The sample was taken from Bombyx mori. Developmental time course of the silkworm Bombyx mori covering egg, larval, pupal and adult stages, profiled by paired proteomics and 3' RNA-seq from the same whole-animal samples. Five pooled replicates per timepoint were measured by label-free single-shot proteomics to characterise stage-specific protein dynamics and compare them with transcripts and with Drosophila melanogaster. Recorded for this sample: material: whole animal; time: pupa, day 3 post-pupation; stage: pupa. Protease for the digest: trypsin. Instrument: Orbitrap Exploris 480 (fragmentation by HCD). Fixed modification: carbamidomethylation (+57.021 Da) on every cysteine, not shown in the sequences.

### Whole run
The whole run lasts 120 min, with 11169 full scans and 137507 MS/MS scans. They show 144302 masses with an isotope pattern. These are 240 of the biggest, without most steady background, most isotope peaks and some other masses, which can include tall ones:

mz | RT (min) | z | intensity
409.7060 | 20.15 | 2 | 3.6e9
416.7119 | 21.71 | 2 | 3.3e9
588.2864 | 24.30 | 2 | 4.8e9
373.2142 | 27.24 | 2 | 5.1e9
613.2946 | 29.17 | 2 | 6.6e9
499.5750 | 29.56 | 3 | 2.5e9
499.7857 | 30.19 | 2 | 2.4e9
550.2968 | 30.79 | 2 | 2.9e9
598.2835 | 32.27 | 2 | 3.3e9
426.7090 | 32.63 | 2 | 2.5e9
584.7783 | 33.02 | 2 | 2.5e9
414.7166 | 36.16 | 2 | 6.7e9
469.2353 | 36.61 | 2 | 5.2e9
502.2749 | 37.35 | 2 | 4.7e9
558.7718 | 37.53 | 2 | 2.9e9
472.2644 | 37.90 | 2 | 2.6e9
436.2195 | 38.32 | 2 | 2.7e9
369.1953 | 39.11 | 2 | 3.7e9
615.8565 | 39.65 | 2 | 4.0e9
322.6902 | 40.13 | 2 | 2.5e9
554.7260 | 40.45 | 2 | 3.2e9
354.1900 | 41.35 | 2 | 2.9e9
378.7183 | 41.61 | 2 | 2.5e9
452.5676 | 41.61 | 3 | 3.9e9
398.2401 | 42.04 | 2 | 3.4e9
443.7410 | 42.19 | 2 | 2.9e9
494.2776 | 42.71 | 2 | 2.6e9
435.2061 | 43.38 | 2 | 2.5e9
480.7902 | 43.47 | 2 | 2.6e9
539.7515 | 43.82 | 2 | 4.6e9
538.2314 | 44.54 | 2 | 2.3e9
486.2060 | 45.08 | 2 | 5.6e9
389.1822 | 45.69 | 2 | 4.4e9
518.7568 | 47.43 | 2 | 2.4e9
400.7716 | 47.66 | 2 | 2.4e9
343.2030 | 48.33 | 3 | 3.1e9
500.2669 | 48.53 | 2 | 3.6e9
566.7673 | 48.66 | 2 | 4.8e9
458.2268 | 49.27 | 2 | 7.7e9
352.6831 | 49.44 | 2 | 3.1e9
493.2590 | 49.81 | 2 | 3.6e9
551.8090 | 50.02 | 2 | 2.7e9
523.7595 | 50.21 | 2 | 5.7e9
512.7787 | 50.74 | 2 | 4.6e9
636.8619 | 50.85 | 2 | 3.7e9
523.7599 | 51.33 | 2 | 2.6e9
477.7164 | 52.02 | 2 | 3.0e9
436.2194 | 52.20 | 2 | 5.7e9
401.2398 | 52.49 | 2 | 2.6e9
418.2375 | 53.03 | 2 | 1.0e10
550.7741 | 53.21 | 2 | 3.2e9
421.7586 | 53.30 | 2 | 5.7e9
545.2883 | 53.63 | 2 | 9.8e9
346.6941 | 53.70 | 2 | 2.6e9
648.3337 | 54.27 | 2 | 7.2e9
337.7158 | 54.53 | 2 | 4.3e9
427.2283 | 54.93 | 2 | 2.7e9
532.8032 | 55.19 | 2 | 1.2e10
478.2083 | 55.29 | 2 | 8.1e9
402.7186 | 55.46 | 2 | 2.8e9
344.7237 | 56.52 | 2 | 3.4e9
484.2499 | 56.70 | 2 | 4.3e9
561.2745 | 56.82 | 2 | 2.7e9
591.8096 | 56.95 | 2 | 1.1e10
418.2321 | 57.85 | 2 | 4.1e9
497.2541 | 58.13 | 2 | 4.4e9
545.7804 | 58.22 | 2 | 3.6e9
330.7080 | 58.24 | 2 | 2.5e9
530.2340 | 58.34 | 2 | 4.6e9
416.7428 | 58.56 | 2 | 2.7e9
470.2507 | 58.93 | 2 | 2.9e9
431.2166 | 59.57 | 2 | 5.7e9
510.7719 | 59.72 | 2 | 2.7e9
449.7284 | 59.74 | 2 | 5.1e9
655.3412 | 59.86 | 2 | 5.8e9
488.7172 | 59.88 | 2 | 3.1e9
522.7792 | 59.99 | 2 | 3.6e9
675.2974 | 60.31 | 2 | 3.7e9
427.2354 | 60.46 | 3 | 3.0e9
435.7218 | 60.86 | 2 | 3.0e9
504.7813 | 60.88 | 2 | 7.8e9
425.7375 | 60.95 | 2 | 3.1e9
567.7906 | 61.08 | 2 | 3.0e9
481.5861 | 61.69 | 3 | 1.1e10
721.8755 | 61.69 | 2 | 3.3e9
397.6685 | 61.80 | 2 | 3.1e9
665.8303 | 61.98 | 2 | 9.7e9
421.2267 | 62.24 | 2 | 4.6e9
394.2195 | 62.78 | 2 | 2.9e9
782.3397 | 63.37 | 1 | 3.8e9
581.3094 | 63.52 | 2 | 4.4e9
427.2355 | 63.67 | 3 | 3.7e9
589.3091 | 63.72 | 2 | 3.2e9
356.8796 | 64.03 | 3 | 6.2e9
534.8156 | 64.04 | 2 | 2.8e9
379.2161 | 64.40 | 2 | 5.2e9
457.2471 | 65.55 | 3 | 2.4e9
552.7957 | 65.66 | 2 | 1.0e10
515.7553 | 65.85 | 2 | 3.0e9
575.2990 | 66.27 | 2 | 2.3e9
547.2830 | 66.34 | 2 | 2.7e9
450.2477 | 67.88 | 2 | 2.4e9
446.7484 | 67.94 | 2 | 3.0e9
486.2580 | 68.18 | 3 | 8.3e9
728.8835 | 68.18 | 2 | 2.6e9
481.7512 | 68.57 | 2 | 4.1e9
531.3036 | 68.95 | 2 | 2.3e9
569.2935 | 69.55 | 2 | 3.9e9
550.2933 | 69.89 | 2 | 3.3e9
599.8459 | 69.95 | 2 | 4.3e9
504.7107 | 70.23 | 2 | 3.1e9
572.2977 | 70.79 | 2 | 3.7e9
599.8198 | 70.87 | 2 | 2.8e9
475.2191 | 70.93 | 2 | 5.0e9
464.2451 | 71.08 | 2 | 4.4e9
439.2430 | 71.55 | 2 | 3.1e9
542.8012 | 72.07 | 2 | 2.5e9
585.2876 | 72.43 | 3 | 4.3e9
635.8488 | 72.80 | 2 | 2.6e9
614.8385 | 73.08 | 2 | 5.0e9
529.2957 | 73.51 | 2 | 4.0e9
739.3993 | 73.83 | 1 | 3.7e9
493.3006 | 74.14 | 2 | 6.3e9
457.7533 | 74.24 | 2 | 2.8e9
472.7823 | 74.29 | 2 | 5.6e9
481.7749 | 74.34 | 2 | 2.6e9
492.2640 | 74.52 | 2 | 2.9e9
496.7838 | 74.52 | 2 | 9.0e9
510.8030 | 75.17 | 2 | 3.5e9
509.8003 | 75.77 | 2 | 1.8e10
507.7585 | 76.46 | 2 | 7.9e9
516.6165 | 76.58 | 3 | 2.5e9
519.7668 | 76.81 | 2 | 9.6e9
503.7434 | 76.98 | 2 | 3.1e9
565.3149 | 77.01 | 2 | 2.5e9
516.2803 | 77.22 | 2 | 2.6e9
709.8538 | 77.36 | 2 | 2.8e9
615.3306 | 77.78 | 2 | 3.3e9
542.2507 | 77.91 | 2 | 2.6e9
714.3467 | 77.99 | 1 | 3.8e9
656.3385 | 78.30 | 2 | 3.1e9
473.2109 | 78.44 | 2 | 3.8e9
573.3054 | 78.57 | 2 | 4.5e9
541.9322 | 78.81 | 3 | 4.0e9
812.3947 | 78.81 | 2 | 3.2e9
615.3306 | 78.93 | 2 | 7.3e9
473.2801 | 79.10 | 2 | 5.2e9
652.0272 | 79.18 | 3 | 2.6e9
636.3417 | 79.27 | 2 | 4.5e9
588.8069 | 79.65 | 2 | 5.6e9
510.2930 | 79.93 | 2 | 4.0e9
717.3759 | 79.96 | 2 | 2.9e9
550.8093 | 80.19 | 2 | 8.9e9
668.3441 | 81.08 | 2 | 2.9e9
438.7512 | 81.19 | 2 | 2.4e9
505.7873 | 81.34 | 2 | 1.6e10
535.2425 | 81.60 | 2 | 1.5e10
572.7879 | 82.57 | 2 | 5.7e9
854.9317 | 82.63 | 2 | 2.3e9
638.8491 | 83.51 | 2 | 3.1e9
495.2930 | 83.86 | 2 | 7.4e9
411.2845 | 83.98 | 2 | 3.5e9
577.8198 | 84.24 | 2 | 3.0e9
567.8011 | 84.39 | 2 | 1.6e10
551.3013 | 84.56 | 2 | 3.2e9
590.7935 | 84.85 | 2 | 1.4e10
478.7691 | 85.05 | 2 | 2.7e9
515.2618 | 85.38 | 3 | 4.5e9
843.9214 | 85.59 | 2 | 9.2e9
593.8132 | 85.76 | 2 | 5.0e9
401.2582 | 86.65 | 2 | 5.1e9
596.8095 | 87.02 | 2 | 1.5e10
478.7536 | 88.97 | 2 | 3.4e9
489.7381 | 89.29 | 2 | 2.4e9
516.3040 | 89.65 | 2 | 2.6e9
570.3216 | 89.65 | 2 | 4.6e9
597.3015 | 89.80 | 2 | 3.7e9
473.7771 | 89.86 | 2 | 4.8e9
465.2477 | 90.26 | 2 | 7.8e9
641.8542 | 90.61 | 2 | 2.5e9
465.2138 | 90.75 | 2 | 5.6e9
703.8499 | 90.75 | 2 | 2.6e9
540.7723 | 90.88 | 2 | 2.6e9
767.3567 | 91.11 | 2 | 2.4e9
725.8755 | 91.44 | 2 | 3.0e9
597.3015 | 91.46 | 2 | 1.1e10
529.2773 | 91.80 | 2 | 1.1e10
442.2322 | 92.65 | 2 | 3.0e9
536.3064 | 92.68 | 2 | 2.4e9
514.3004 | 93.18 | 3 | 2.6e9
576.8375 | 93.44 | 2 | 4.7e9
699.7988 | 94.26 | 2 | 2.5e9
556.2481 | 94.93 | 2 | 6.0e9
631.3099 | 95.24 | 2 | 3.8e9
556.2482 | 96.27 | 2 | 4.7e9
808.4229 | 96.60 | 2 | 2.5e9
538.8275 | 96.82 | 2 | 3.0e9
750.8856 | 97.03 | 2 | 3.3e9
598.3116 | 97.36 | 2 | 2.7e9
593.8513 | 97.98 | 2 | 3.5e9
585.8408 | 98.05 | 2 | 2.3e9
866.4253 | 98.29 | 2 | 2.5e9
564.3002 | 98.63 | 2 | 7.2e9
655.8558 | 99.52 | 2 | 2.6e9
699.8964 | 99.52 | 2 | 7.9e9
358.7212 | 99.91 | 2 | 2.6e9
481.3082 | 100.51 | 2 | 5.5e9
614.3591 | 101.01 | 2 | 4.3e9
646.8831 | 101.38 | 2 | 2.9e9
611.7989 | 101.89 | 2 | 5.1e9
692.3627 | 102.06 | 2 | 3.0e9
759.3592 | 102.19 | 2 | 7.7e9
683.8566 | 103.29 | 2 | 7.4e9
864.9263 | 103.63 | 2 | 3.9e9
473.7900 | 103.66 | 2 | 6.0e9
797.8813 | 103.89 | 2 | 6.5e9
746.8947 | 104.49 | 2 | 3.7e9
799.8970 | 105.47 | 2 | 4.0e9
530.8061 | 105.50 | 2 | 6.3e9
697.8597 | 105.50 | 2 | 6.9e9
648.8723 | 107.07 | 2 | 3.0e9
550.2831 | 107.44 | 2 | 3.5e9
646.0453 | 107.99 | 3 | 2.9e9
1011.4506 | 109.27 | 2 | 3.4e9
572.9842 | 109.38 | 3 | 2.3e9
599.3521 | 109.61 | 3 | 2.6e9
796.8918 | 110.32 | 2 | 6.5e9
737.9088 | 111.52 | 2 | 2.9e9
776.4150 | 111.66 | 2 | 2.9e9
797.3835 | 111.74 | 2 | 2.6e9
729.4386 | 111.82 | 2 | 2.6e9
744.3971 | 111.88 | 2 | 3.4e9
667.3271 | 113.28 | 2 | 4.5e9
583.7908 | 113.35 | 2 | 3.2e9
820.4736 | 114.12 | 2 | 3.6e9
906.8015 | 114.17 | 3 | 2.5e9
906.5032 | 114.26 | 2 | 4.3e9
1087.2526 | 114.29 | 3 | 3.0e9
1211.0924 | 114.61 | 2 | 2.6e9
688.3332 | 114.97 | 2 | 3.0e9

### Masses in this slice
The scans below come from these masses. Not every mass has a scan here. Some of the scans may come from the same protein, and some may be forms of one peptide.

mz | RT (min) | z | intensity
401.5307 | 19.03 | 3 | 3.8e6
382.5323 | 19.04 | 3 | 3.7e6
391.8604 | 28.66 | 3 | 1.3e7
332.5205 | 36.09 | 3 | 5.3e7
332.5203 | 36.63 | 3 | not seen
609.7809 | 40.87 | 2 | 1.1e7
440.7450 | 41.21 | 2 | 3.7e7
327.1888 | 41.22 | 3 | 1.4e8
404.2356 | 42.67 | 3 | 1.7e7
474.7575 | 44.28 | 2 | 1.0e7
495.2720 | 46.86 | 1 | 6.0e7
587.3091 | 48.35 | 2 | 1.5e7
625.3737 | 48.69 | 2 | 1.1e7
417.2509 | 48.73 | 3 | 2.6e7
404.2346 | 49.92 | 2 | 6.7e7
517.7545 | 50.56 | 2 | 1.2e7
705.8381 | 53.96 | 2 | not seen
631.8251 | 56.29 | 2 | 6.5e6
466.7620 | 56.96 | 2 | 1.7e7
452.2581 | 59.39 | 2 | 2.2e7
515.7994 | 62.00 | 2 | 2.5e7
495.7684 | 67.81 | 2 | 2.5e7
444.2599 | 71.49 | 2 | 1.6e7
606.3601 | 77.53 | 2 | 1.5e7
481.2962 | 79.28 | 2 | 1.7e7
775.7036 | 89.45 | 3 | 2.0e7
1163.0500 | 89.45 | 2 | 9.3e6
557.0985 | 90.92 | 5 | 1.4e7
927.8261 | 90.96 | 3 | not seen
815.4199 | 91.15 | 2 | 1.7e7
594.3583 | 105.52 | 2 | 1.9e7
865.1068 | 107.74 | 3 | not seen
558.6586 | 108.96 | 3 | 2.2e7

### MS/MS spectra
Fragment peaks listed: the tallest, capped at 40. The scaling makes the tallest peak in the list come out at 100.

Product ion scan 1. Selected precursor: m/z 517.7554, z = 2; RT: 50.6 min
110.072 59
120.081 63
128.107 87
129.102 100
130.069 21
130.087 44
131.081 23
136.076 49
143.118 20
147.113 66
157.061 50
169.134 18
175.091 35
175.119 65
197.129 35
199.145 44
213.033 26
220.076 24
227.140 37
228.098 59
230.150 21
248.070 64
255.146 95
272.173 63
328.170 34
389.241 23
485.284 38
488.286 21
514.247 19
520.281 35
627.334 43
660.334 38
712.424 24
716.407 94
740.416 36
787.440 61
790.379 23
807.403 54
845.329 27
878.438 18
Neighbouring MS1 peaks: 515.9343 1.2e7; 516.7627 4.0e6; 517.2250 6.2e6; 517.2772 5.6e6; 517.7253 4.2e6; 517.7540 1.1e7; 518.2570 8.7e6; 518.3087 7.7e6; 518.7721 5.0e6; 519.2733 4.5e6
Ions assigned: 147.113 [y1 +K], 389.241 [y3 +LE], 520.281 [y4 +M], 716.407 [y6 +PV], 787.440 [y7 +A], 248.070 [b2 +SC], 129.102 [y1-H2O], 130.087 [y1-NH3], 220.076 [a2], 328.170 [int PVM]
Leading candidate: SCAPVMLEK - 0.99
Source protein: MOSC domain-containing protein (692954, A0A8R2RB64)

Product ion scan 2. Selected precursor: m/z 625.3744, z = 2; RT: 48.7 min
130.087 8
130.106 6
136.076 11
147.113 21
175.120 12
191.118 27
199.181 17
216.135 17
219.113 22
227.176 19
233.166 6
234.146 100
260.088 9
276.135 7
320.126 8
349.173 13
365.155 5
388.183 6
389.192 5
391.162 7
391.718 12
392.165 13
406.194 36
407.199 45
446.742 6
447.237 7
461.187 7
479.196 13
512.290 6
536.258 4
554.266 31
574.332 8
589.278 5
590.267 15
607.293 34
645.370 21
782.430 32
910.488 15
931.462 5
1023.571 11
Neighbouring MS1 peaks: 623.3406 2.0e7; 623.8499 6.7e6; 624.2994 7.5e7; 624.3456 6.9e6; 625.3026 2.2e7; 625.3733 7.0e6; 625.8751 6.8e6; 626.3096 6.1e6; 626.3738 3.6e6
Ions assigned: 175.120 [y1 +R], 574.332 [y5], 645.370 [y6 +A], 782.430 [y7 +H], 391.718 [y7^2], 910.488 [y8 +Q], 1023.571 [y9 +L], 512.290 [y9^2], 227.176 [b2 +LL], 446.742 [y8-H2O^2], 447.237 [y8-NH3^2], 199.181 [a2]
Leading candidate: LLLQHATQAVR - 0.99
Source protein: Enhancer of mRNA-decapping protein 4 (A0A8R2LUB9)

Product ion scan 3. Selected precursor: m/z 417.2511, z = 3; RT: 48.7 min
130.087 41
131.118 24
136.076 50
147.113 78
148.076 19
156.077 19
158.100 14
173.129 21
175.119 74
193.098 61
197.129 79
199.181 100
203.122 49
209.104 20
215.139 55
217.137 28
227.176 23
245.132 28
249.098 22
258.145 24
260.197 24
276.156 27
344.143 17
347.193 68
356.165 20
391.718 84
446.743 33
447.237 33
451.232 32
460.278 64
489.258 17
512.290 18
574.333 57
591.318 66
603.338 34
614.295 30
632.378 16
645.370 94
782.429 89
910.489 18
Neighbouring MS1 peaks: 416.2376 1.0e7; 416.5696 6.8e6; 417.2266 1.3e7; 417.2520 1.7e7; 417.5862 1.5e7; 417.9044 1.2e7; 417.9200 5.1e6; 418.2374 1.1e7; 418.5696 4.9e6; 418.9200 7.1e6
Same neutral mass as scan 2, at another charge and at about the same time. Shared peaks include scan 2's b2, y1, y5, y6, y7, y7^2, y8 and y9^2.
Ions assigned: 175.119 [y1 +R], 574.333 [y5], 645.370 [y6 +A], 782.429 [y7 +H], 391.718 [y7^2], 910.489 [y8 +Q], 512.290 [y9^2 +L], 227.176 [b2 +LL], 446.743 [y8-H2O^2], 447.237 [y8-NH3^2], 199.181 [a2]
Leading candidate: LLLQHATQAVR - 0.99
Source protein: Enhancer of mRNA-decapping protein 4 (A0A8R2LUB9)

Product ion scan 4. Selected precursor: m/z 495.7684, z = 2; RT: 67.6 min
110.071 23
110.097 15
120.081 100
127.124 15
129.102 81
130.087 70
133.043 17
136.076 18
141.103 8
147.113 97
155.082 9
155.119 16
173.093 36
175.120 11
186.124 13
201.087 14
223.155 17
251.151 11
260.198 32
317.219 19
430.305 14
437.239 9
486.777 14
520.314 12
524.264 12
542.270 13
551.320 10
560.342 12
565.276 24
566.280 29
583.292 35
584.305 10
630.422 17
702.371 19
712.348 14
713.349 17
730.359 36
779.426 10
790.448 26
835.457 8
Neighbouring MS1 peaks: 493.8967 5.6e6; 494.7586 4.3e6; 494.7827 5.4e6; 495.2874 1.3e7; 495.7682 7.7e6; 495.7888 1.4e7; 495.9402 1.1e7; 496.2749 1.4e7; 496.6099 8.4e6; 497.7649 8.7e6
Ions assigned: 147.113 [y1 +K], 260.198 [y2 +L], 317.219 [y3 +G], 430.305 [y4 +L], 630.422 [y6 +SI], 790.448 [y7 +C], 201.087 [b2 +AE], 129.102 [y1-H2O], 130.087 [y1-NH3], 173.093 [a2], 133.043 [imm. C(cam)]
Leading candidate: AECSILGLK - 0.99
Source protein: MOSC domain-containing protein (692954, A0A8R2RB64)

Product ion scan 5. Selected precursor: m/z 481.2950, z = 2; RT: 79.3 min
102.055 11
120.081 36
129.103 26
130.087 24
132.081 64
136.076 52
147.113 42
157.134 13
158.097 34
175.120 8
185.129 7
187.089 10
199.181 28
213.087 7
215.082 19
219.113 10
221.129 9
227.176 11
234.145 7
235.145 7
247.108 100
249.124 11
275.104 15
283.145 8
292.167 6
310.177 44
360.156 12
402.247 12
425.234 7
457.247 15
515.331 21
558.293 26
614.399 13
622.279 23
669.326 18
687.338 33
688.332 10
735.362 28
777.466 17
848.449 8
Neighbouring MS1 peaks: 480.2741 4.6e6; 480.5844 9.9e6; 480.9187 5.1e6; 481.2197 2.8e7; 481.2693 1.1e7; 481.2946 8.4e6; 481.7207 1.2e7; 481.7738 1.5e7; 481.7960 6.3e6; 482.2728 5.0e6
Ions assigned: 175.120 [y1 +R], 402.247 [y4 +GVA], 515.331 [y5 +L], 614.399 [y6 +V], 777.466 [y7 +Y], 185.129 [b2 +AL], 157.134 [a2], 136.076 [imm. Y]
Leading candidate: ALYVLGVAR - 0.99
Source protein: Enhancer of mRNA-decapping protein 4 (A0A8R2LUB9)

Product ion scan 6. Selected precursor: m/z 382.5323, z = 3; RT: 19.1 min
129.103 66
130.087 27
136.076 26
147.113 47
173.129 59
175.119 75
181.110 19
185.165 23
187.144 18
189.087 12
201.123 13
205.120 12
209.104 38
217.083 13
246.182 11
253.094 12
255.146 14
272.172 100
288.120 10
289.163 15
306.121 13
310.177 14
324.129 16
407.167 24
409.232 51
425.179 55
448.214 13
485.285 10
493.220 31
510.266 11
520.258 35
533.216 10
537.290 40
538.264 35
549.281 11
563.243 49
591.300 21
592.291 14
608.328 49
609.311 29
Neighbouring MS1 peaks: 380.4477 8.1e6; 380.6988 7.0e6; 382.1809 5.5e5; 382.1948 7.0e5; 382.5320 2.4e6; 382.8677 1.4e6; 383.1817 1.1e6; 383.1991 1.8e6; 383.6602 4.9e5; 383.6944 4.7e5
Ions assigned: 175.119 [y1 +R], 272.172 [y2 +P], 409.232 [y3 +H], 205.120 [y3^2], 537.290 [y4 +Q], 608.328 [y5 +A], 209.104 [b2 +HA], 324.129 [b3 +D], 425.179 [b4 +T], 538.264 [b5 +L], 255.146 [y2-NH3], 306.121 [b3-H2O], 407.167 [b4-H2O], 520.258 [b5-H2O], 181.110 [a2], 510.266 [a5], 189.087 [int DT-CO], 217.083 [int DT], 288.120 [int ADT]
Leading candidate: HADTLAQHPR - 0.99
Source protein: Enhancer of mRNA-decapping protein 4 (A0A8R2LUB9)

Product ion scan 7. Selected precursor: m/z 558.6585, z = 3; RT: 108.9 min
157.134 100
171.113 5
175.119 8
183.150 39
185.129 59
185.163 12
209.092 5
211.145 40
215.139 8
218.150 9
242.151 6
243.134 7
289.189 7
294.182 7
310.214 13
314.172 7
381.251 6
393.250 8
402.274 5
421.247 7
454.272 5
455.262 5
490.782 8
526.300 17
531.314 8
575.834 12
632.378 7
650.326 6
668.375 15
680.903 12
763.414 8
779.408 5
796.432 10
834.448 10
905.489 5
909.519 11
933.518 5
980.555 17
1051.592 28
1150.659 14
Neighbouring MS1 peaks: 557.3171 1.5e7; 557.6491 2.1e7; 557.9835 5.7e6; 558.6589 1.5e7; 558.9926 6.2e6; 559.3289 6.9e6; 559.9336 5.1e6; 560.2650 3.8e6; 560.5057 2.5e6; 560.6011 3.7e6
Ions assigned: 218.150 [y2 +AK], 289.189 [y3 +A], 402.274 [y4 +L], 531.314 [y5 +E], 668.375 [y6 +H], 796.432 [y7 +Q], 909.519 [y8 +L], 455.262 [y8^2], 980.555 [y9 +A], 490.782 [y9^2], 1051.592 [y10 +A], 526.300 [y10^2], 1150.659 [y11 +V], 575.834 [y11^2], 632.378 [y12^2 +L], 680.903 [y13^2 +P], 454.272 [y13^3], 185.129 [b2 +AL], 314.172 [b3 +E], 779.408 [y7-NH3], 157.134 [a2], 171.113 [int VA], 183.150 [int PL-CO], 211.145 [int PL], 215.139 [int LE-CO], 242.151 [int LQ], 243.134 [int LE], 310.214 [int PLV], 381.251 [int PLVA]
Leading candidate: ALEPLVAALQHELAAK - 0.99
Source protein: Enhancer of mRNA-decapping protein 4 (A0A8R2LUB9)

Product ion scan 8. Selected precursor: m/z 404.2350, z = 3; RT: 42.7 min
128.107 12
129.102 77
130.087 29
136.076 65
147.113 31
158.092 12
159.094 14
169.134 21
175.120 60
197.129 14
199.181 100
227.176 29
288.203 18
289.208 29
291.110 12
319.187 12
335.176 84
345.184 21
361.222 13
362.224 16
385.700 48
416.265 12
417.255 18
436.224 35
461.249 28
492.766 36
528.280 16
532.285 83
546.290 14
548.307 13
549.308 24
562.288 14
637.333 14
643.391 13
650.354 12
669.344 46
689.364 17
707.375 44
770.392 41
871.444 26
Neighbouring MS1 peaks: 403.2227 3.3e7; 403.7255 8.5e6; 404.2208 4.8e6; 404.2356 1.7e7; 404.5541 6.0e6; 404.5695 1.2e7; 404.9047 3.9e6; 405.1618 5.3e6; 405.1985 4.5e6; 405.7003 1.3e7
Ions assigned: 175.120 [y1 +R], 461.249 [y4 +NTA], 532.285 [y5 +A], 669.344 [y6 +H], 335.176 [y6^2], 770.392 [y7 +T], 385.700 [y7^2], 871.444 [y8 +T], 436.224 [y8^2], 492.766 [y9^2 +L], 549.308 [y10^2 +L], 227.176 [b2 +LL], 158.092 [y1-NH3], 199.181 [a2]
Leading candidate: LLLTTHANTAR - 0.99
Source protein: Enhancer of mRNA-decapping protein 4 (A0A8R2LUB9)

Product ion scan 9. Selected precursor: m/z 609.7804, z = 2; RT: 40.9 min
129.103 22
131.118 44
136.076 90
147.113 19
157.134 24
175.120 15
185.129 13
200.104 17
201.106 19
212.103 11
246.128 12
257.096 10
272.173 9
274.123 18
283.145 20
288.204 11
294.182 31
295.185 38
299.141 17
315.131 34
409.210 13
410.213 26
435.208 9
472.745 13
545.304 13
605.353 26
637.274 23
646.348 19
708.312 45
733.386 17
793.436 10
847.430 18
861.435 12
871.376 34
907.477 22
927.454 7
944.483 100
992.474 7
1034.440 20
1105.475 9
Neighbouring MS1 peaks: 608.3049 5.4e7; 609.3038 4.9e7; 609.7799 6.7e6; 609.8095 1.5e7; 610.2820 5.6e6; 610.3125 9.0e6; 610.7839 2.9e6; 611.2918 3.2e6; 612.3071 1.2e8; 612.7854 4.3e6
Ions assigned: 175.120 [y1 +R], 637.274 [y5], 708.312 [y6 +A], 871.376 [y7 +Y], 1034.440 [y8 +Y], 1105.475 [y9 +A], 185.129 [b2 +LA], 157.134 [a2], 136.076 [imm. Y]
Leading candidate: LAYYASQSCR - 0.99
Source protein: MOSC domain-containing protein (692954, A0A8R2RB64)

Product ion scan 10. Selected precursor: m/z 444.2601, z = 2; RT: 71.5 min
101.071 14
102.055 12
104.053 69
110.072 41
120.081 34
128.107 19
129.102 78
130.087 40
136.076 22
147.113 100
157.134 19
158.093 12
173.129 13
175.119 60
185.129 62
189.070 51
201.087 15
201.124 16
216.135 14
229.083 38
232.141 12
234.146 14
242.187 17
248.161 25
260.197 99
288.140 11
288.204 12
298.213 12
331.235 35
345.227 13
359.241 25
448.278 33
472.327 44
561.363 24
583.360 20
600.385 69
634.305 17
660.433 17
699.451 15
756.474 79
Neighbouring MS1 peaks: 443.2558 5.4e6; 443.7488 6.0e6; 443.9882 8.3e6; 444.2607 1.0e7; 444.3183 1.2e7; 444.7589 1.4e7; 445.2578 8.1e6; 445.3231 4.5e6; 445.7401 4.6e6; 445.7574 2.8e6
Ions assigned: 175.119 [y1 +R], 288.204 [y2 +L], 359.241 [y3 +A], 472.327 [y4 +L], 600.385 [y5 +Q], 699.451 [y6 +V], 756.474 [y7 +G], 189.070 [b2 +MG], 288.140 [b3 +V], 158.093 [y1-NH3], 583.360 [y5-NH3], 298.213 [int LAL], 101.071 [imm. Q], 104.053 [imm. M]
Leading candidate: MGVQLALR - 0.99
Source protein: MOSC domain-containing protein (692954, A0A8R2RB64)

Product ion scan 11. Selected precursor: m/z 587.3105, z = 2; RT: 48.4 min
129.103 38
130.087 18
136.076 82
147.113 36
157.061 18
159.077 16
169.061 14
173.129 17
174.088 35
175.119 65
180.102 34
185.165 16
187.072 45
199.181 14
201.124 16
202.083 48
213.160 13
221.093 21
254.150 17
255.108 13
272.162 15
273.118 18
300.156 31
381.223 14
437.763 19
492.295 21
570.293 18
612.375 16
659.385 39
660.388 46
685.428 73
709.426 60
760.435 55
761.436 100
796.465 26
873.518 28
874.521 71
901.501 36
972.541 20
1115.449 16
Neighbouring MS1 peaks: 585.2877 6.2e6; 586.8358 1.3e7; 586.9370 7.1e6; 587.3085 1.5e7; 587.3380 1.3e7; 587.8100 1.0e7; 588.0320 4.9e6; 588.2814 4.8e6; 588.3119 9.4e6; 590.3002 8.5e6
Ions assigned: 147.113 [y1 +K], 685.428 [y6], 901.501 [y8 +SE], 972.541 [y9 +A], 202.083 [b2 +NS], 273.118 [b3 +A], 129.103 [y1-H2O], 130.087 [y1-NH3], 796.465 [y7-H2O], 255.108 [b3-H2O], 174.088 [a2]
Leading candidate: NSASEPLNTLK - 0.90
Source protein: MOSC domain-containing protein (692954, A0A8R2RB64)

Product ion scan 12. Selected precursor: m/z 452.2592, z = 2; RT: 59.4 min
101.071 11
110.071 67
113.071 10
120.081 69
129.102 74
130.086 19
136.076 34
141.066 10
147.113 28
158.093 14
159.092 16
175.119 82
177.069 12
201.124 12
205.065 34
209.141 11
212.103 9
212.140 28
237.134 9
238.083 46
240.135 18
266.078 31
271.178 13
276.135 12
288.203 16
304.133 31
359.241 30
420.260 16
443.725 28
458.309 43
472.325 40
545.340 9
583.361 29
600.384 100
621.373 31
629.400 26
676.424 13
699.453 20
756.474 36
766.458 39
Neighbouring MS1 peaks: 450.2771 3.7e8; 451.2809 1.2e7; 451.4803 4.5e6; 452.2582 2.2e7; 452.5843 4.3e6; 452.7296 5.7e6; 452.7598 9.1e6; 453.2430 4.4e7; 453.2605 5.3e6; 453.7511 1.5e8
Relative to scan 10, the neutral mass is about 16.00 Da heavier. Shared peaks include that scan's y1, y2, y3, y4, y5, y6 and y7. Shifted by that mass: scan 10's b2 to 205.065, b3 to 304.133.
Ions assigned: 175.119 [y1 +R], 288.203 [y2 +L], 359.241 [y3 +A], 472.325 [y4 +L], 600.384 [y5 +Q], 699.453 [y6 +V], 756.474 [y7 +G], 205.065 [b2 +M(ox)G], 304.133 [b3 +V], 158.093 [y1-NH3], 271.178 [y2-NH3], 583.361 [y5-NH3], 141.066 [b2-CH4SO], 240.135 [b3-CH4SO], 177.069 [a2], 276.135 [a3], 420.260 [p-CH4SO^2], 101.071 [imm. Q]
Leading candidate: M(ox)GVQLALR - 0.99
Source protein: MOSC domain-containing protein (692954, A0A8R2RB64)

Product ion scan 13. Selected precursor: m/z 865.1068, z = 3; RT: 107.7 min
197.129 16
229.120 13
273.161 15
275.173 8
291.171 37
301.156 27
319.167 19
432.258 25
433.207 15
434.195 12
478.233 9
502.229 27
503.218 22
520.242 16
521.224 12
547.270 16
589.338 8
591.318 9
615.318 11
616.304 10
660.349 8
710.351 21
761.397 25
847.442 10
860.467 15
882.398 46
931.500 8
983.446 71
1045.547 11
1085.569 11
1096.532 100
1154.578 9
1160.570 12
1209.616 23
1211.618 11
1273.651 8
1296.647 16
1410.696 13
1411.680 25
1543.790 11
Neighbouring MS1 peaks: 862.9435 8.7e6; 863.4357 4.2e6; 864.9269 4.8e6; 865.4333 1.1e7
Ions assigned: 547.270 [y4], 660.349 [y5 +L], 761.397 [y6 +T], 860.467 [y7 +V], 931.500 [y8 +A], 1045.547 [y9 +N], 1160.570 [y10 +D], 1273.651 [y11 +L], 1543.790 [y14 +AQA], 1154.578 [y21^2], 616.304 [b12-H2O^2]
Leading candidate: TALDEALQAHAQALDNAVTLGWER - 0.90
Source protein: Enhancer of mRNA-decapping protein 4 (A0A8R2LUB9)

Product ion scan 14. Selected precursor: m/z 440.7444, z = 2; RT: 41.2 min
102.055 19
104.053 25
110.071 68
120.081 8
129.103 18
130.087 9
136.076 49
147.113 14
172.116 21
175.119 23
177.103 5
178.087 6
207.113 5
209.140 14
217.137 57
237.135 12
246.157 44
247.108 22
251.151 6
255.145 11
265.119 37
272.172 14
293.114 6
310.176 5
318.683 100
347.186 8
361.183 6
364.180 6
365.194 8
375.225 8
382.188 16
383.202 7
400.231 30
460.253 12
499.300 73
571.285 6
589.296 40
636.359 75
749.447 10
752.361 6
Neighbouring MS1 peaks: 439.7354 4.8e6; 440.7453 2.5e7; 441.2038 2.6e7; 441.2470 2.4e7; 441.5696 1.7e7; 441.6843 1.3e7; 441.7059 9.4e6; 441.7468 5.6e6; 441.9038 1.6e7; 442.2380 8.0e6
Ions assigned: 175.119 [y1 +R], 272.172 [y2 +P], 400.231 [y3 +Q], 499.300 [y4 +V], 636.359 [y5 +H], 318.683 [y5^2], 749.447 [y6 +I], 375.225 [y6^2], 382.188 [b3 +MIH], 255.145 [y2-NH3], 383.202 [y3-NH3], 364.180 [b3-H2O], 217.137 [a2], 209.140 [int HV-CO], 237.135 [int HV], 251.151 [int IH], 365.194 [int HVQ], 104.053 [imm. M], 110.071 [imm. H]
Leading candidate: MIHVQPR - 0.99
Source protein: Sorbitol dehydrogenase (BmSDH-2, Q1ET59)

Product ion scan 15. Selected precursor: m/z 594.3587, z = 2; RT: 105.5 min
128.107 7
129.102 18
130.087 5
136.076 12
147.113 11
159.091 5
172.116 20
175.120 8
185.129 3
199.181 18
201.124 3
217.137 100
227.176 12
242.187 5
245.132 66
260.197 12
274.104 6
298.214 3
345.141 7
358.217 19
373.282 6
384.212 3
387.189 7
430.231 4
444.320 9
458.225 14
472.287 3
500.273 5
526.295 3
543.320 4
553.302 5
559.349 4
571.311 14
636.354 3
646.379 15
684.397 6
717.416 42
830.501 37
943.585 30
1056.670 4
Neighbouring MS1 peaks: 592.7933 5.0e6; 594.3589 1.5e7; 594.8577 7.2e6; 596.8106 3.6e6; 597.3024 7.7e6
Ions assigned: 147.113 [y1 +K], 260.197 [y2 +L], 373.282 [y3 +L], 444.320 [y4 +A], 559.349 [y5 +D], 646.379 [y6 +S], 717.416 [y7 +A], 830.501 [y8 +L], 943.585 [y9 +L], 1056.670 [y10 +L], 245.132 [b2 +ML], 358.217 [b3 +L], 129.102 [y1-H2O], 130.087 [y1-NH3], 242.187 [y2-H2O], 217.137 [a2], 185.129 [int LA], 199.181 [int LL-CO], 227.176 [int LL], 274.104 [int ASD], 298.214 [int LLA], 345.141 [int ASDA], 387.189 [int LASD]
Leading candidate: MLLLASDALLK - 0.99
Source protein: Enhancer of mRNA-decapping protein 4 (A0A8R2LUB9)

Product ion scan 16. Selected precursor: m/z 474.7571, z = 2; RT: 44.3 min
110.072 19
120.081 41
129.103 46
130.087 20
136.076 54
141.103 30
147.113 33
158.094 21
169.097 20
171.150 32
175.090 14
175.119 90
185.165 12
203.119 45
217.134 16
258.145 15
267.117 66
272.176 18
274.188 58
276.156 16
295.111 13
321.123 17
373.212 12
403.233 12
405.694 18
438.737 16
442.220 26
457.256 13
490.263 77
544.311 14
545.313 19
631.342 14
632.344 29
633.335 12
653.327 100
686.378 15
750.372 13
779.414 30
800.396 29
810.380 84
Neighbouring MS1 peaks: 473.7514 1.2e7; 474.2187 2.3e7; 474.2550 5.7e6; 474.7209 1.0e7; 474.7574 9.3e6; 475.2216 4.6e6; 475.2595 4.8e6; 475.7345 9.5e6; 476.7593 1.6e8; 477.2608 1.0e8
Ions assigned: 147.113 [y1 +K], 276.156 [y2 +E], 750.372 [y6], 129.103 [y1-H2O], 130.087 [y1-NH3], 258.145 [y2-H2O], 171.150 [a2]
Leading candidate: VVM(ox)VIDEK - 0.90
Source protein: MOSC domain-containing protein (692954, A0A8R2RB64)
Probably mixed in: M(ox)FYSEVR (2+), giving 175.119 [y1], 274.188 [y2], 295.111 [b2], 403.233 [y3], 490.263 [y4], 653.327 [y5], 800.396 [y6]

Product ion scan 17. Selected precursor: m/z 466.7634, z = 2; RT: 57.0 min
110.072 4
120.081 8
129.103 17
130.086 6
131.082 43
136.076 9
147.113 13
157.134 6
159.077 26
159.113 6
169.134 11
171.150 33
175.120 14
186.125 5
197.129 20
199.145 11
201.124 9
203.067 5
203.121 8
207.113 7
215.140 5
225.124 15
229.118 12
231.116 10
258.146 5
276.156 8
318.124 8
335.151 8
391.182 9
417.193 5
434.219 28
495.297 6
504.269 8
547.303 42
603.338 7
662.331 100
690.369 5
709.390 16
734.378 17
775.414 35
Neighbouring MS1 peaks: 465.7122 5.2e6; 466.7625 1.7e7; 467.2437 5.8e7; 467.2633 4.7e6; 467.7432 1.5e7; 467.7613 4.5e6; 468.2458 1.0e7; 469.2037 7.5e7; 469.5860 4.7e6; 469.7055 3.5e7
Relative to scan 16, the neutral mass is about 15.99 Da lighter. The peaks in common include scan 16's y1 and y2. Moved by the same mass: scan 16's y6 to 734.378.
Ions assigned: 147.113 [y1 +K], 276.156 [y2 +E], 391.182 [y3 +D], 504.269 [y4 +I], 603.338 [y5 +V], 734.378 [y6 +M], 199.145 [b2 +VV], 129.103 [y1-H2O], 130.086 [y1-NH3], 258.146 [y2-H2O], 171.150 [a2]
Leading candidate: VVMVIDEK - 0.90
Source protein: MOSC domain-containing protein (692954, A0A8R2RB64)
Probably mixed in: SAIDIVCR (2+), giving 159.077 [b2], 175.120 [y1], 335.151 [y2], 434.219 [y3], 547.303 [y4], 662.331 [y5], 775.414 [y6]

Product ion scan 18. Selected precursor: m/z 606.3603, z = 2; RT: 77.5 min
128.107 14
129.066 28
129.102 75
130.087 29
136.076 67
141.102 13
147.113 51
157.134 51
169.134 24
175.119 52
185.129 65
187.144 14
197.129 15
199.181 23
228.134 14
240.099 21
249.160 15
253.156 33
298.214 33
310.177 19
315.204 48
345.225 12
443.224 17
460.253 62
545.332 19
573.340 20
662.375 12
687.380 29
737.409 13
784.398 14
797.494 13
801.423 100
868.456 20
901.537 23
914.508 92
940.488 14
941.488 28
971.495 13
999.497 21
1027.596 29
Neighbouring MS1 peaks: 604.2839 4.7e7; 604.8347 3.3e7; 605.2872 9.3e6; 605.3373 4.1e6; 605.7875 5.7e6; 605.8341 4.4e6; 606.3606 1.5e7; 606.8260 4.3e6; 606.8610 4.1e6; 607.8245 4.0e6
Ions assigned: 175.119 [y1 +R], 460.253 [y4 +PST], 573.340 [y5 +L], 687.380 [y6 +N], 801.423 [y7 +N], 914.508 [y8 +I], 1027.596 [y9 +I], 185.129 [b2 +AL], 298.214 [b3 +I], 443.224 [y4-NH3], 784.398 [y7-NH3], 157.134 [a2], 228.134 [int IN]
Leading candidate: ALIINNLPSTR - 0.99
Source protein: Uncharacterized protein (A0A8R2C9S3)

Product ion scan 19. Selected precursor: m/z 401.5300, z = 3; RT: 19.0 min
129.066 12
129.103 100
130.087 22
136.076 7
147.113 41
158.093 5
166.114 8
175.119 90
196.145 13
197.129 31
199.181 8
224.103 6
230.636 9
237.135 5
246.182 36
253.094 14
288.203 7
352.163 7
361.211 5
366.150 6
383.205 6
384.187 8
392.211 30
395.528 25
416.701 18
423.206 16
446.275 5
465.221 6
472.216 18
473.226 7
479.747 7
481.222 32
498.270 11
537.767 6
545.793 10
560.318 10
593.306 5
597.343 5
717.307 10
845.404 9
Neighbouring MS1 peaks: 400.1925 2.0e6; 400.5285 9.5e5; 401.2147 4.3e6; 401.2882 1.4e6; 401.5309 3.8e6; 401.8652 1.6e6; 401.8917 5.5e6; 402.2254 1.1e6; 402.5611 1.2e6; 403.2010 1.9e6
Ions assigned: 175.119 [y1 +R], 166.114 [y2^2 +R], 230.636 [y3^2 +E], 416.701 [y6^2 +NEE], 481.222 [y7^2 +E], 537.767 [y8^2 +I], 158.093 [y1-NH3], 472.216 [y7-H2O^2], 395.528 [p-H2O^3]
Leading candidate: QIENEEERR - 0.99
Source protein: MOSC domain-containing protein (692954, A0A8R2RB64)

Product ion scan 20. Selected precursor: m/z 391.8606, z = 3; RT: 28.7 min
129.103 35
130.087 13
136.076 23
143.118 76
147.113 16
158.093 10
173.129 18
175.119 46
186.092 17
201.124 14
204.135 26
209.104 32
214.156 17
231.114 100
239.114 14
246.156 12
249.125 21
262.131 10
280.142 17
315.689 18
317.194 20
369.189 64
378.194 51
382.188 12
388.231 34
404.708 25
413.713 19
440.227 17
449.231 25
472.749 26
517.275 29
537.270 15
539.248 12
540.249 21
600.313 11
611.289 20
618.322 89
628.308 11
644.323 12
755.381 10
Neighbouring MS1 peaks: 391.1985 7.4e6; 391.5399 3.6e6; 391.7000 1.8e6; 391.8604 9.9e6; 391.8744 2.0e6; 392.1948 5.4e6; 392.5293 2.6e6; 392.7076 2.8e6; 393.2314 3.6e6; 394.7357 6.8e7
Ions assigned: 175.119 [y1 +R], 246.156 [y2 +A], 317.194 [y3 +A], 388.231 [y4 +A], 517.275 [y5 +E], 618.322 [y6 +T], 755.381 [y7 +H], 378.194 [y7^2], 413.713 [y8^2 +A], 449.231 [y9^2 +A], 158.093 [y1-NH3], 600.313 [y6-H2O], 369.189 [y7-H2O^2], 404.708 [y8-H2O^2], 440.227 [y9-H2O^2], 249.125 [a2], 209.104 [int AH], 239.114 [int HT], 280.142 [int AAH]
Leading candidate: EFAAHTEAAAR - 0.99
Source protein: Enhancer of mRNA-decapping protein 4 (A0A8R2LUB9)

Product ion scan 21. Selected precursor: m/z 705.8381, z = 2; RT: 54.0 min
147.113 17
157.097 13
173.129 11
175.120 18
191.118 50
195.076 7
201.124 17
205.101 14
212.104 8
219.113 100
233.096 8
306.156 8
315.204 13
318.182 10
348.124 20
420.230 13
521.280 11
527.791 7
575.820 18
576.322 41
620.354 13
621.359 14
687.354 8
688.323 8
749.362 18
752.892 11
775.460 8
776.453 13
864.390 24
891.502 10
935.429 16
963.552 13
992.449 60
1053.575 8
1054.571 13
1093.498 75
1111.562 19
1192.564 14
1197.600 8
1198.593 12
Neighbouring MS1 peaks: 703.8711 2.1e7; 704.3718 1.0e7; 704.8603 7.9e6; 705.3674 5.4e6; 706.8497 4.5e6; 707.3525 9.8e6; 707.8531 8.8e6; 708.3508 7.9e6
Ions assigned: 147.113 [y1 +K], 420.230 [y3 +CI], 521.280 [y4 +T], 749.362 [y6 +NN], 864.390 [y7 +D], 935.429 [y8 +A], 992.449 [y9 +G], 1093.498 [y10 +T], 1192.564 [y11 +V], 219.113 [b2 +FA], 318.182 [b3 +V], 191.118 [a2], 173.129 [int VT-CO], 201.124 [int VT]
Leading candidate: FAVTGADNNTCIK - 0.99
Source protein: Enhancer of mRNA-decapping protein 4 (A0A8R2LUB9)

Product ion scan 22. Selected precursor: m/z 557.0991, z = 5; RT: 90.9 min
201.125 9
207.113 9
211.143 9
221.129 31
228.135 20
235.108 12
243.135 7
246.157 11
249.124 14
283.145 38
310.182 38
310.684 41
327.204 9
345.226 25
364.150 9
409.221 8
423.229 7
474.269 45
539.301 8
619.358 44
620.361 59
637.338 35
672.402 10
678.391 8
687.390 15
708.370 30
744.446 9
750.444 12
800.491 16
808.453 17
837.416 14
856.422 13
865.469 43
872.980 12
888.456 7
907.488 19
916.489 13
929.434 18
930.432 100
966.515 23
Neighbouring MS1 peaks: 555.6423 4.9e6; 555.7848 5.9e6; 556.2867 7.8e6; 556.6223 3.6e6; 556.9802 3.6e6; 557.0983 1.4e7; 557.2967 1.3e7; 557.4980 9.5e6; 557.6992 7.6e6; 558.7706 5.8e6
Ions assigned: 246.157 [y2 +AR], 345.226 [y3 +V], 474.269 [y4 +E], 637.338 [y5 +Y], 708.370 [y6 +A], 837.416 [y7 +E], 228.135 [b2 +IN], 327.204 [b3 +V], 687.390 [b12^2], 808.453 [b14^2 +IE], 539.301 [b14^3], 872.980 [b15^2 +E], 916.489 [b16^2 +S], 678.391 [b12-H2O^2], 907.488 [b16-H2O^2]
Leading candidate: INVKPLVTHHFSIEESLEAYEVAR - 0.99
Source protein: Sorbitol dehydrogenase (BmSDH-2, Q1ET59)
Probably mixed in: FTDLTLFEK (2+), giving 249.124 [b2], 364.150 [b3], 750.444 [y6], 865.469 [y7], 966.515 [y8]

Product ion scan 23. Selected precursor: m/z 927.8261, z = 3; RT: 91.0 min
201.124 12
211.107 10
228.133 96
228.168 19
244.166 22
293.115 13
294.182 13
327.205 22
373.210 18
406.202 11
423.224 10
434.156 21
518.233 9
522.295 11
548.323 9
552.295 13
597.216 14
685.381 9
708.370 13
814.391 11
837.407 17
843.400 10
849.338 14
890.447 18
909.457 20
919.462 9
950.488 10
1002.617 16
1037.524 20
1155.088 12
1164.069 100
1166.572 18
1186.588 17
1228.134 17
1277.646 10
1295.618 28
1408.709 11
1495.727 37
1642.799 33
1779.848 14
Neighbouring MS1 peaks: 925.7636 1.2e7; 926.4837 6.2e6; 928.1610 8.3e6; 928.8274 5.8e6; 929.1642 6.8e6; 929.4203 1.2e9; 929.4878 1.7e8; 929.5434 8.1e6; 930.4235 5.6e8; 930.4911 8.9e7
Same neutral mass as scan 22, at another charge and at about the same time. Recurring here: scan 22's b2, b3, y6 and y7.
Ions assigned: 708.370 [y6], 837.407 [y7 +E], 950.488 [y8 +L], 1037.524 [y9 +S], 1166.572 [y10 +E], 1295.618 [y11 +E], 1408.709 [y12 +I], 1495.727 [y13 +S], 1642.799 [y14 +F], 1779.848 [y15 +H], 890.447 [y15^2], 1164.069 [y20^2], 1228.134 [y21^2 +K], 1277.646 [y22^2 +V], 228.133 [b2 +IN], 327.205 [b3 +V], 1002.617 [b9], 1155.088 [y20-H2O^2], 211.107 [b2-NH3], 201.124 [int VT], 293.115 [int YE], 548.323 [int PLVTH], 685.381 [int PLVTHH]
Leading candidate: INVKPLVTHHFSIEESLEAYEVAR - 0.99
Source protein: Sorbitol dehydrogenase (BmSDH-2, Q1ET59)

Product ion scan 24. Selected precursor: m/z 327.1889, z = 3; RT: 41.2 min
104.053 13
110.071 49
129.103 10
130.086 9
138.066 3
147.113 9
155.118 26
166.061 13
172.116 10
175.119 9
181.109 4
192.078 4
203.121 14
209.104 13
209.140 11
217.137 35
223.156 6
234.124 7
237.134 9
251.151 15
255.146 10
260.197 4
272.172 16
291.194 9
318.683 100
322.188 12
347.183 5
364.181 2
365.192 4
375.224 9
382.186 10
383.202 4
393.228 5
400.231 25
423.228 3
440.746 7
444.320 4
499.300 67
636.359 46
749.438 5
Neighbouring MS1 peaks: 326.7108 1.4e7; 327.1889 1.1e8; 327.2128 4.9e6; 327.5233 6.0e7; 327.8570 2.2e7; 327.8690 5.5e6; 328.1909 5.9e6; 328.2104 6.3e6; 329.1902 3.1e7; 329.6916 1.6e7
Relative to scan 14, this peptide measures about 99.07 Da heavier. The two peak together, so the shorter may have broken off the longer in the ion source. The peaks in common include scan 14's y1, y2, y3, y4, y5, y5^2, y6 and y6^2.
Ions assigned: 175.119 [y1 +R], 272.172 [y2 +P], 400.231 [y3 +Q], 499.300 [y4 +V], 636.359 [y5 +H], 318.683 [y5^2], 749.438 [y6 +I], 375.224 [y6^2], 440.746 [y7^2 +M], 255.146 [y2-NH3], 383.202 [y3-NH3], 203.121 [a2], 209.140 [int HV-CO], 223.156 [int IH-CO], 237.134 [int HV], 251.151 [int IH], 365.192 [int HVQ], 104.053 [imm. M], 110.071 [imm. H]
Leading candidate: VMIHVQPR - 0.99
Source protein: Sorbitol dehydrogenase (BmSDH-2, Q1ET59)

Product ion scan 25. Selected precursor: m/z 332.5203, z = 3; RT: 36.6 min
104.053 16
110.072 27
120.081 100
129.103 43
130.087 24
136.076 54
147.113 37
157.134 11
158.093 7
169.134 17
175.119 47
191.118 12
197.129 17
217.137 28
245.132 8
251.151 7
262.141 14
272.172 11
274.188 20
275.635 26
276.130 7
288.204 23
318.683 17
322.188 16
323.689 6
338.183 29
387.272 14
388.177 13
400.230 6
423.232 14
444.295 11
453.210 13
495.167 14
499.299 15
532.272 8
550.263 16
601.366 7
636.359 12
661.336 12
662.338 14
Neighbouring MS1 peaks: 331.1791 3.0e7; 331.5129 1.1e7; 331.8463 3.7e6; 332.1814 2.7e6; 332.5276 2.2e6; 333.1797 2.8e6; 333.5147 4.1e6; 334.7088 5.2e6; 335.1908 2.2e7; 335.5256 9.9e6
Relative to scan 24, the neutral mass is about 15.99 Da heavier. Recurring here: scan 24's y1, y2, y3, y4, y5 and y5^2.
Ions assigned: 175.119 [y1 +R], 272.172 [y2 +P], 400.230 [y3 +Q], 499.299 [y4 +V], 636.359 [y5 +H], 318.683 [y5^2], 158.093 [y1-NH3], 104.053 [imm. M], 110.072 [imm. H]
Leading candidate: VM(ox)IHVQPR - 0.99
Source protein: Sorbitol dehydrogenase (BmSDH-2, Q1ET59)

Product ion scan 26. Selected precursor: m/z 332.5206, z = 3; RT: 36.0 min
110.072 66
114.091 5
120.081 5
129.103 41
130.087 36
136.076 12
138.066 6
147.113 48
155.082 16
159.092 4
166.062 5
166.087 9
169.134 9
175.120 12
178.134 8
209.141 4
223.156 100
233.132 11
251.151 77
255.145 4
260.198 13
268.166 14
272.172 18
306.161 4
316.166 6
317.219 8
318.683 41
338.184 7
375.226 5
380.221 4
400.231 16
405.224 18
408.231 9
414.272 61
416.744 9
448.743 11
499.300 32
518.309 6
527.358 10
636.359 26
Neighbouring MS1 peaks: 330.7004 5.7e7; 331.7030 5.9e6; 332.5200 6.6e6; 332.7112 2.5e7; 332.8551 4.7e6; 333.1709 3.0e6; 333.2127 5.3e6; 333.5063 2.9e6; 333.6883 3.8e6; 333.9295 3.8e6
Same precursor as scan 25. Recurring here: scan 25's y1, y2, y3, y4, y5 and y5^2.
Ions assigned: 175.120 [y1 +R], 272.172 [y2 +P], 400.231 [y3 +Q], 499.300 [y4 +V], 636.359 [y5 +H], 318.683 [y5^2], 375.226 [y6^2 +I], 448.743 [y7^2 +M(ox)], 255.145 [y2-NH3], 416.744 [y7-CH4SO^2], 110.072 [imm. H]
Leading candidate: VM(ox)IHVQPR - 0.99
Source protein: Sorbitol dehydrogenase (BmSDH-2, Q1ET59)

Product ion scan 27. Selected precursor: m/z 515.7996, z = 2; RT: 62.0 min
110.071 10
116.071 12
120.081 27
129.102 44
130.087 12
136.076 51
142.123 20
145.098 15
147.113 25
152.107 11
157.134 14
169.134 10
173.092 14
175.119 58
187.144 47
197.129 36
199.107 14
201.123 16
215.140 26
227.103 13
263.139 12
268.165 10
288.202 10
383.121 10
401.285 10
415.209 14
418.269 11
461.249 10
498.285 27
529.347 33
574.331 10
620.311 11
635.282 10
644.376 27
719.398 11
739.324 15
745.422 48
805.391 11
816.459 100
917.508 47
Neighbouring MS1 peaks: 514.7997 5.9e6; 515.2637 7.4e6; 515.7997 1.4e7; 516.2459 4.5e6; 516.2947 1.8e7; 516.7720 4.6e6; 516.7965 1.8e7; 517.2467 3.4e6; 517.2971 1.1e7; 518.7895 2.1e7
Ions assigned: 175.119 [y1 +R], 288.202 [y2 +L], 401.285 [y3 +L], 529.347 [y4 +Q], 644.376 [y5 +D], 745.422 [y6 +T], 816.459 [y7 +A], 917.508 [y8 +T], 215.140 [b2 +LT], 197.129 [b2-H2O], 268.165 [b3-H2O], 187.144 [a2], 145.098 [int TA-CO], 173.092 [int TA]
Leading candidate: LTATDQLLR - 0.99
Source protein: Enhancer of mRNA-decapping protein 4 (A0A8R2LUB9)

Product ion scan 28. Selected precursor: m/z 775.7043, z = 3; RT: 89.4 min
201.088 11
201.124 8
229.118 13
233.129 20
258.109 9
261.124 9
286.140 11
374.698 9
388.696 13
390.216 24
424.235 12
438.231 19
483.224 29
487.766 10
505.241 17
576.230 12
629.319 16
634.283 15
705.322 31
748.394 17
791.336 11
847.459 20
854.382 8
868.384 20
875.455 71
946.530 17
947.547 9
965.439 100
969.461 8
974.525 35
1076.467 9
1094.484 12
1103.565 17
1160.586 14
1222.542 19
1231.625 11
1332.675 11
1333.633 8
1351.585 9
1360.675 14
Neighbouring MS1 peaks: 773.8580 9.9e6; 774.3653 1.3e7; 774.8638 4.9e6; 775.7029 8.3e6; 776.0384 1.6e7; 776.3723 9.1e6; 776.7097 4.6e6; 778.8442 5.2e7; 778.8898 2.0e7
Ions assigned: 390.216 [y3 +GWK], 505.241 [y4 +D], 634.283 [y5 +E], 705.322 [y6 +A], 868.384 [y7 +Y], 965.439 [y8 +P], 483.224 [y8^2], 1094.484 [y9 +E], 1222.542 [y11 +GA], 1351.585 [y12 +E], 629.319 [b5], 388.696 [b6^2 +F], 875.455 [b7 +V], 438.231 [b7^2], 974.525 [b8 +V], 487.766 [b8^2], 1103.565 [b9 +E], 1160.586 [b10 +G], 1231.625 [b11 +A], 1360.675 [b12 +E], 1076.467 [y9-H2O], 847.459 [a7], 946.530 [a8], 1332.675 [a12], 201.088 [int AE], 201.124 [int VE-CO], 229.118 [int VE], 233.129 [int PY-CO], 258.109 [int EGA], 261.124 [int PY], 286.140 [int VEG], 576.230 [int PYAED]
Leading candidate: NFRPNFVVEGAEPYAEDGWK - 0.99
Source protein: MOSC domain-containing protein (692954, A0A8R2RB64)

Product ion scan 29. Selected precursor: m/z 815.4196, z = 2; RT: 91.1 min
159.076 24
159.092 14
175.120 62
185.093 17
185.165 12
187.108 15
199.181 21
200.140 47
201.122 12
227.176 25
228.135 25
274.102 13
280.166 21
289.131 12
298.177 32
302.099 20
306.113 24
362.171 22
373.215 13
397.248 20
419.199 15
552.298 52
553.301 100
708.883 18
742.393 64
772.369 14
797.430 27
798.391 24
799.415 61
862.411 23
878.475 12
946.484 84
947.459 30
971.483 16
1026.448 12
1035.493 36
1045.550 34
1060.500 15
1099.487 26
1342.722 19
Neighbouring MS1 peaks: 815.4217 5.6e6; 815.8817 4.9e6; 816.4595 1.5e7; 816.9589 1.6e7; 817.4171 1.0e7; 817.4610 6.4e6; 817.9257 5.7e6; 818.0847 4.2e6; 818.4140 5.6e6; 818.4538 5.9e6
Ions assigned: 742.393 [y6], 799.415 [y7 +G], 946.484 [y8 +F], 1045.550 [y9 +V], 1342.722 [y12 +PSL], 159.076 [b2 +SA], 280.166 [int PSL-H2O], 298.177 [int PSL], 397.248 [int PSLV]
Leading candidate: SAEPSLVFGPPCQLK - 0.90
Source protein: Enhancer of mRNA-decapping protein 4 (A0A8R2LUB9)

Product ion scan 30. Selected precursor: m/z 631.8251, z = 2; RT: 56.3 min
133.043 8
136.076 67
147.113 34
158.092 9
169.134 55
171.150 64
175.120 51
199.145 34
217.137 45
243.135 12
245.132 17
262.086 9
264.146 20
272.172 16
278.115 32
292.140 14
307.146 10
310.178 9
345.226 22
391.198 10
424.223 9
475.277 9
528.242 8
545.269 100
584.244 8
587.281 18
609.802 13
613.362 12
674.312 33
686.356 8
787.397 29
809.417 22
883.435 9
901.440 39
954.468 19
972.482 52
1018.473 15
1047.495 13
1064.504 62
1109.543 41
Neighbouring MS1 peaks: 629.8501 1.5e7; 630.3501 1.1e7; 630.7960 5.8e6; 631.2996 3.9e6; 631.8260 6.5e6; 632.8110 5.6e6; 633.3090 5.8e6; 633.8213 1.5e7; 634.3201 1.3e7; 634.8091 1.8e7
Ions assigned: 175.120 [y1 +R], 391.198 [y3 +TD], 545.269 [y5 +PG], 674.312 [y6 +E], 787.397 [y7 +L], 901.440 [y8 +N], 1064.504 [y9 +Y], 199.145 [b2 +VV], 158.092 [y1-NH3], 528.242 [y5-NH3], 883.435 [y8-H2O], 171.150 [a2], 243.135 [int LE], 278.115 [int YN], 136.076 [imm. Y]
Leading candidate: VVYNLEPGTDR - 0.99
Source protein: Enhancer of mRNA-decapping protein 4 (A0A8R2LUB9)

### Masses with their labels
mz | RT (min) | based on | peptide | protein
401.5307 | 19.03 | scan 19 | QIENEEERR | MOSC domain-containing protein (A0A8R2RB64)
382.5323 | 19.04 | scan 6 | HADTLAQHPR | Enhancer of mRNA-decapping protein 4 (A0A8R2LUB9)
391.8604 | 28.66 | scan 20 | EFAAHTEAAAR | Enhancer of mRNA-decapping protein 4 (A0A8R2LUB9)
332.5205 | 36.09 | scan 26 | VM(ox)IHVQPR | BmSDH-2
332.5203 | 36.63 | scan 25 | VM(ox)IHVQPR | BmSDH-2
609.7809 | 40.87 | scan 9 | LAYYASQSCR | MOSC domain-containing protein (A0A8R2RB64)
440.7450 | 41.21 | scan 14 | MIHVQPR | BmSDH-2
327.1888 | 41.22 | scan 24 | VMIHVQPR | BmSDH-2
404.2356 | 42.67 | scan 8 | LLLTTHANTAR | Enhancer of mRNA-decapping protein 4 (A0A8R2LUB9)
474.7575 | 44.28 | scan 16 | VVM(ox)VIDEK | MOSC domain-containing protein (A0A8R2RB64)
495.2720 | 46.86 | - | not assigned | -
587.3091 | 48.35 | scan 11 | NSASEPLNTLK | MOSC domain-containing protein (A0A8R2RB64)
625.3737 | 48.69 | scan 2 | LLLQHATQAVR | Enhancer of mRNA-decapping protein 4 (A0A8R2LUB9)
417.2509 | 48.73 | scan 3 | LLLQHATQAVR | Enhancer of mRNA-decapping protein 4 (A0A8R2LUB9)
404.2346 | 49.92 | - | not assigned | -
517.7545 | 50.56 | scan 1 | SCAPVMLEK | MOSC domain-containing protein (A0A8R2RB64)
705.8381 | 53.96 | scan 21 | FAVTGADNNTCIK | Enhancer of mRNA-decapping protein 4 (A0A8R2LUB9)
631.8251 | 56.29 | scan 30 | VVYNLEPGTDR | Enhancer of mRNA-decapping protein 4 (A0A8R2LUB9)
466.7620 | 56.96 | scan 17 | VVMVIDEK | MOSC domain-containing protein (A0A8R2RB64)
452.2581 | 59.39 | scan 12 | M(ox)GVQLALR | MOSC domain-containing protein (A0A8R2RB64)
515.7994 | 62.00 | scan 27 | LTATDQLLR | Enhancer of mRNA-decapping protein 4 (A0A8R2LUB9)
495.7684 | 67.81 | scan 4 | AECSILGLK | MOSC domain-containing protein (A0A8R2RB64)
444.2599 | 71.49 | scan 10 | MGVQLALR | MOSC domain-containing protein (A0A8R2RB64)
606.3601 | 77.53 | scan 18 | ALIINNLPSTR | Uncharacterized protein (A0A8R2C9S3)
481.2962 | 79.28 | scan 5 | ALYVLGVAR | Enhancer of mRNA-decapping protein 4 (A0A8R2LUB9)
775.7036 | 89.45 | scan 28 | NFRPNFVVEGAEPYAEDGWK | MOSC domain-containing protein (A0A8R2RB64)
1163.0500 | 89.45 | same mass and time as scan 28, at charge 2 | NFRPNFVVEGAEPYAEDGWK | MOSC domain-containing protein (A0A8R2RB64)
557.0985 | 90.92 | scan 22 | INVKPLVTHHFSIEESLEAYEVAR | BmSDH-2
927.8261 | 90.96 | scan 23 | INVKPLVTHHFSIEESLEAYEVAR | BmSDH-2
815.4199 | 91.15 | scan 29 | SAEPSLVFGPPCQLK | Enhancer of mRNA-decapping protein 4 (A0A8R2LUB9)
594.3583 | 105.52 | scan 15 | MLLLASDALLK | Enhancer of mRNA-decapping protein 4 (A0A8R2LUB9)
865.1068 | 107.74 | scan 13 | TALDEALQAHAQALDNAVTLGWER | Enhancer of mRNA-decapping protein 4 (A0A8R2LUB9)
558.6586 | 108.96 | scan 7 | ALEPLVAALQHELAAK | Enhancer of mRNA-decapping protein 4 (A0A8R2LUB9)

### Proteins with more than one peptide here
- Scans 1, 4, 9, 10, 11, 12, 16, 17, 19 and 28: 8 peptides of MOSC domain-containing protein (692954, A0A8R2RB64). These scans cover residues 60-77, 85-92, 175-184, 235-254, 285-295, 299-307 and 315-322 of its 338 residues.
- Scans 2, 3, 5, 6, 7, 8, 13, 15, 20, 21, 27, 29 and 30: 12 peptides of Enhancer of mRNA-decapping protein 4 (A0A8R2LUB9). These scans cover residues 101-111, 199-209, 316-328, 375-383, 732-755, 782-806, 871-881, 902-922, 1001-1015 and 1088-1098 of its 1101 residues.
- Scans 14, 22, 23, 24, 25 and 26: 3 peptides of Sorbitol dehydrogenase (BmSDH-2, Q1ET59). These scans cover residues 313-336 and 343-350 of its 358 residues.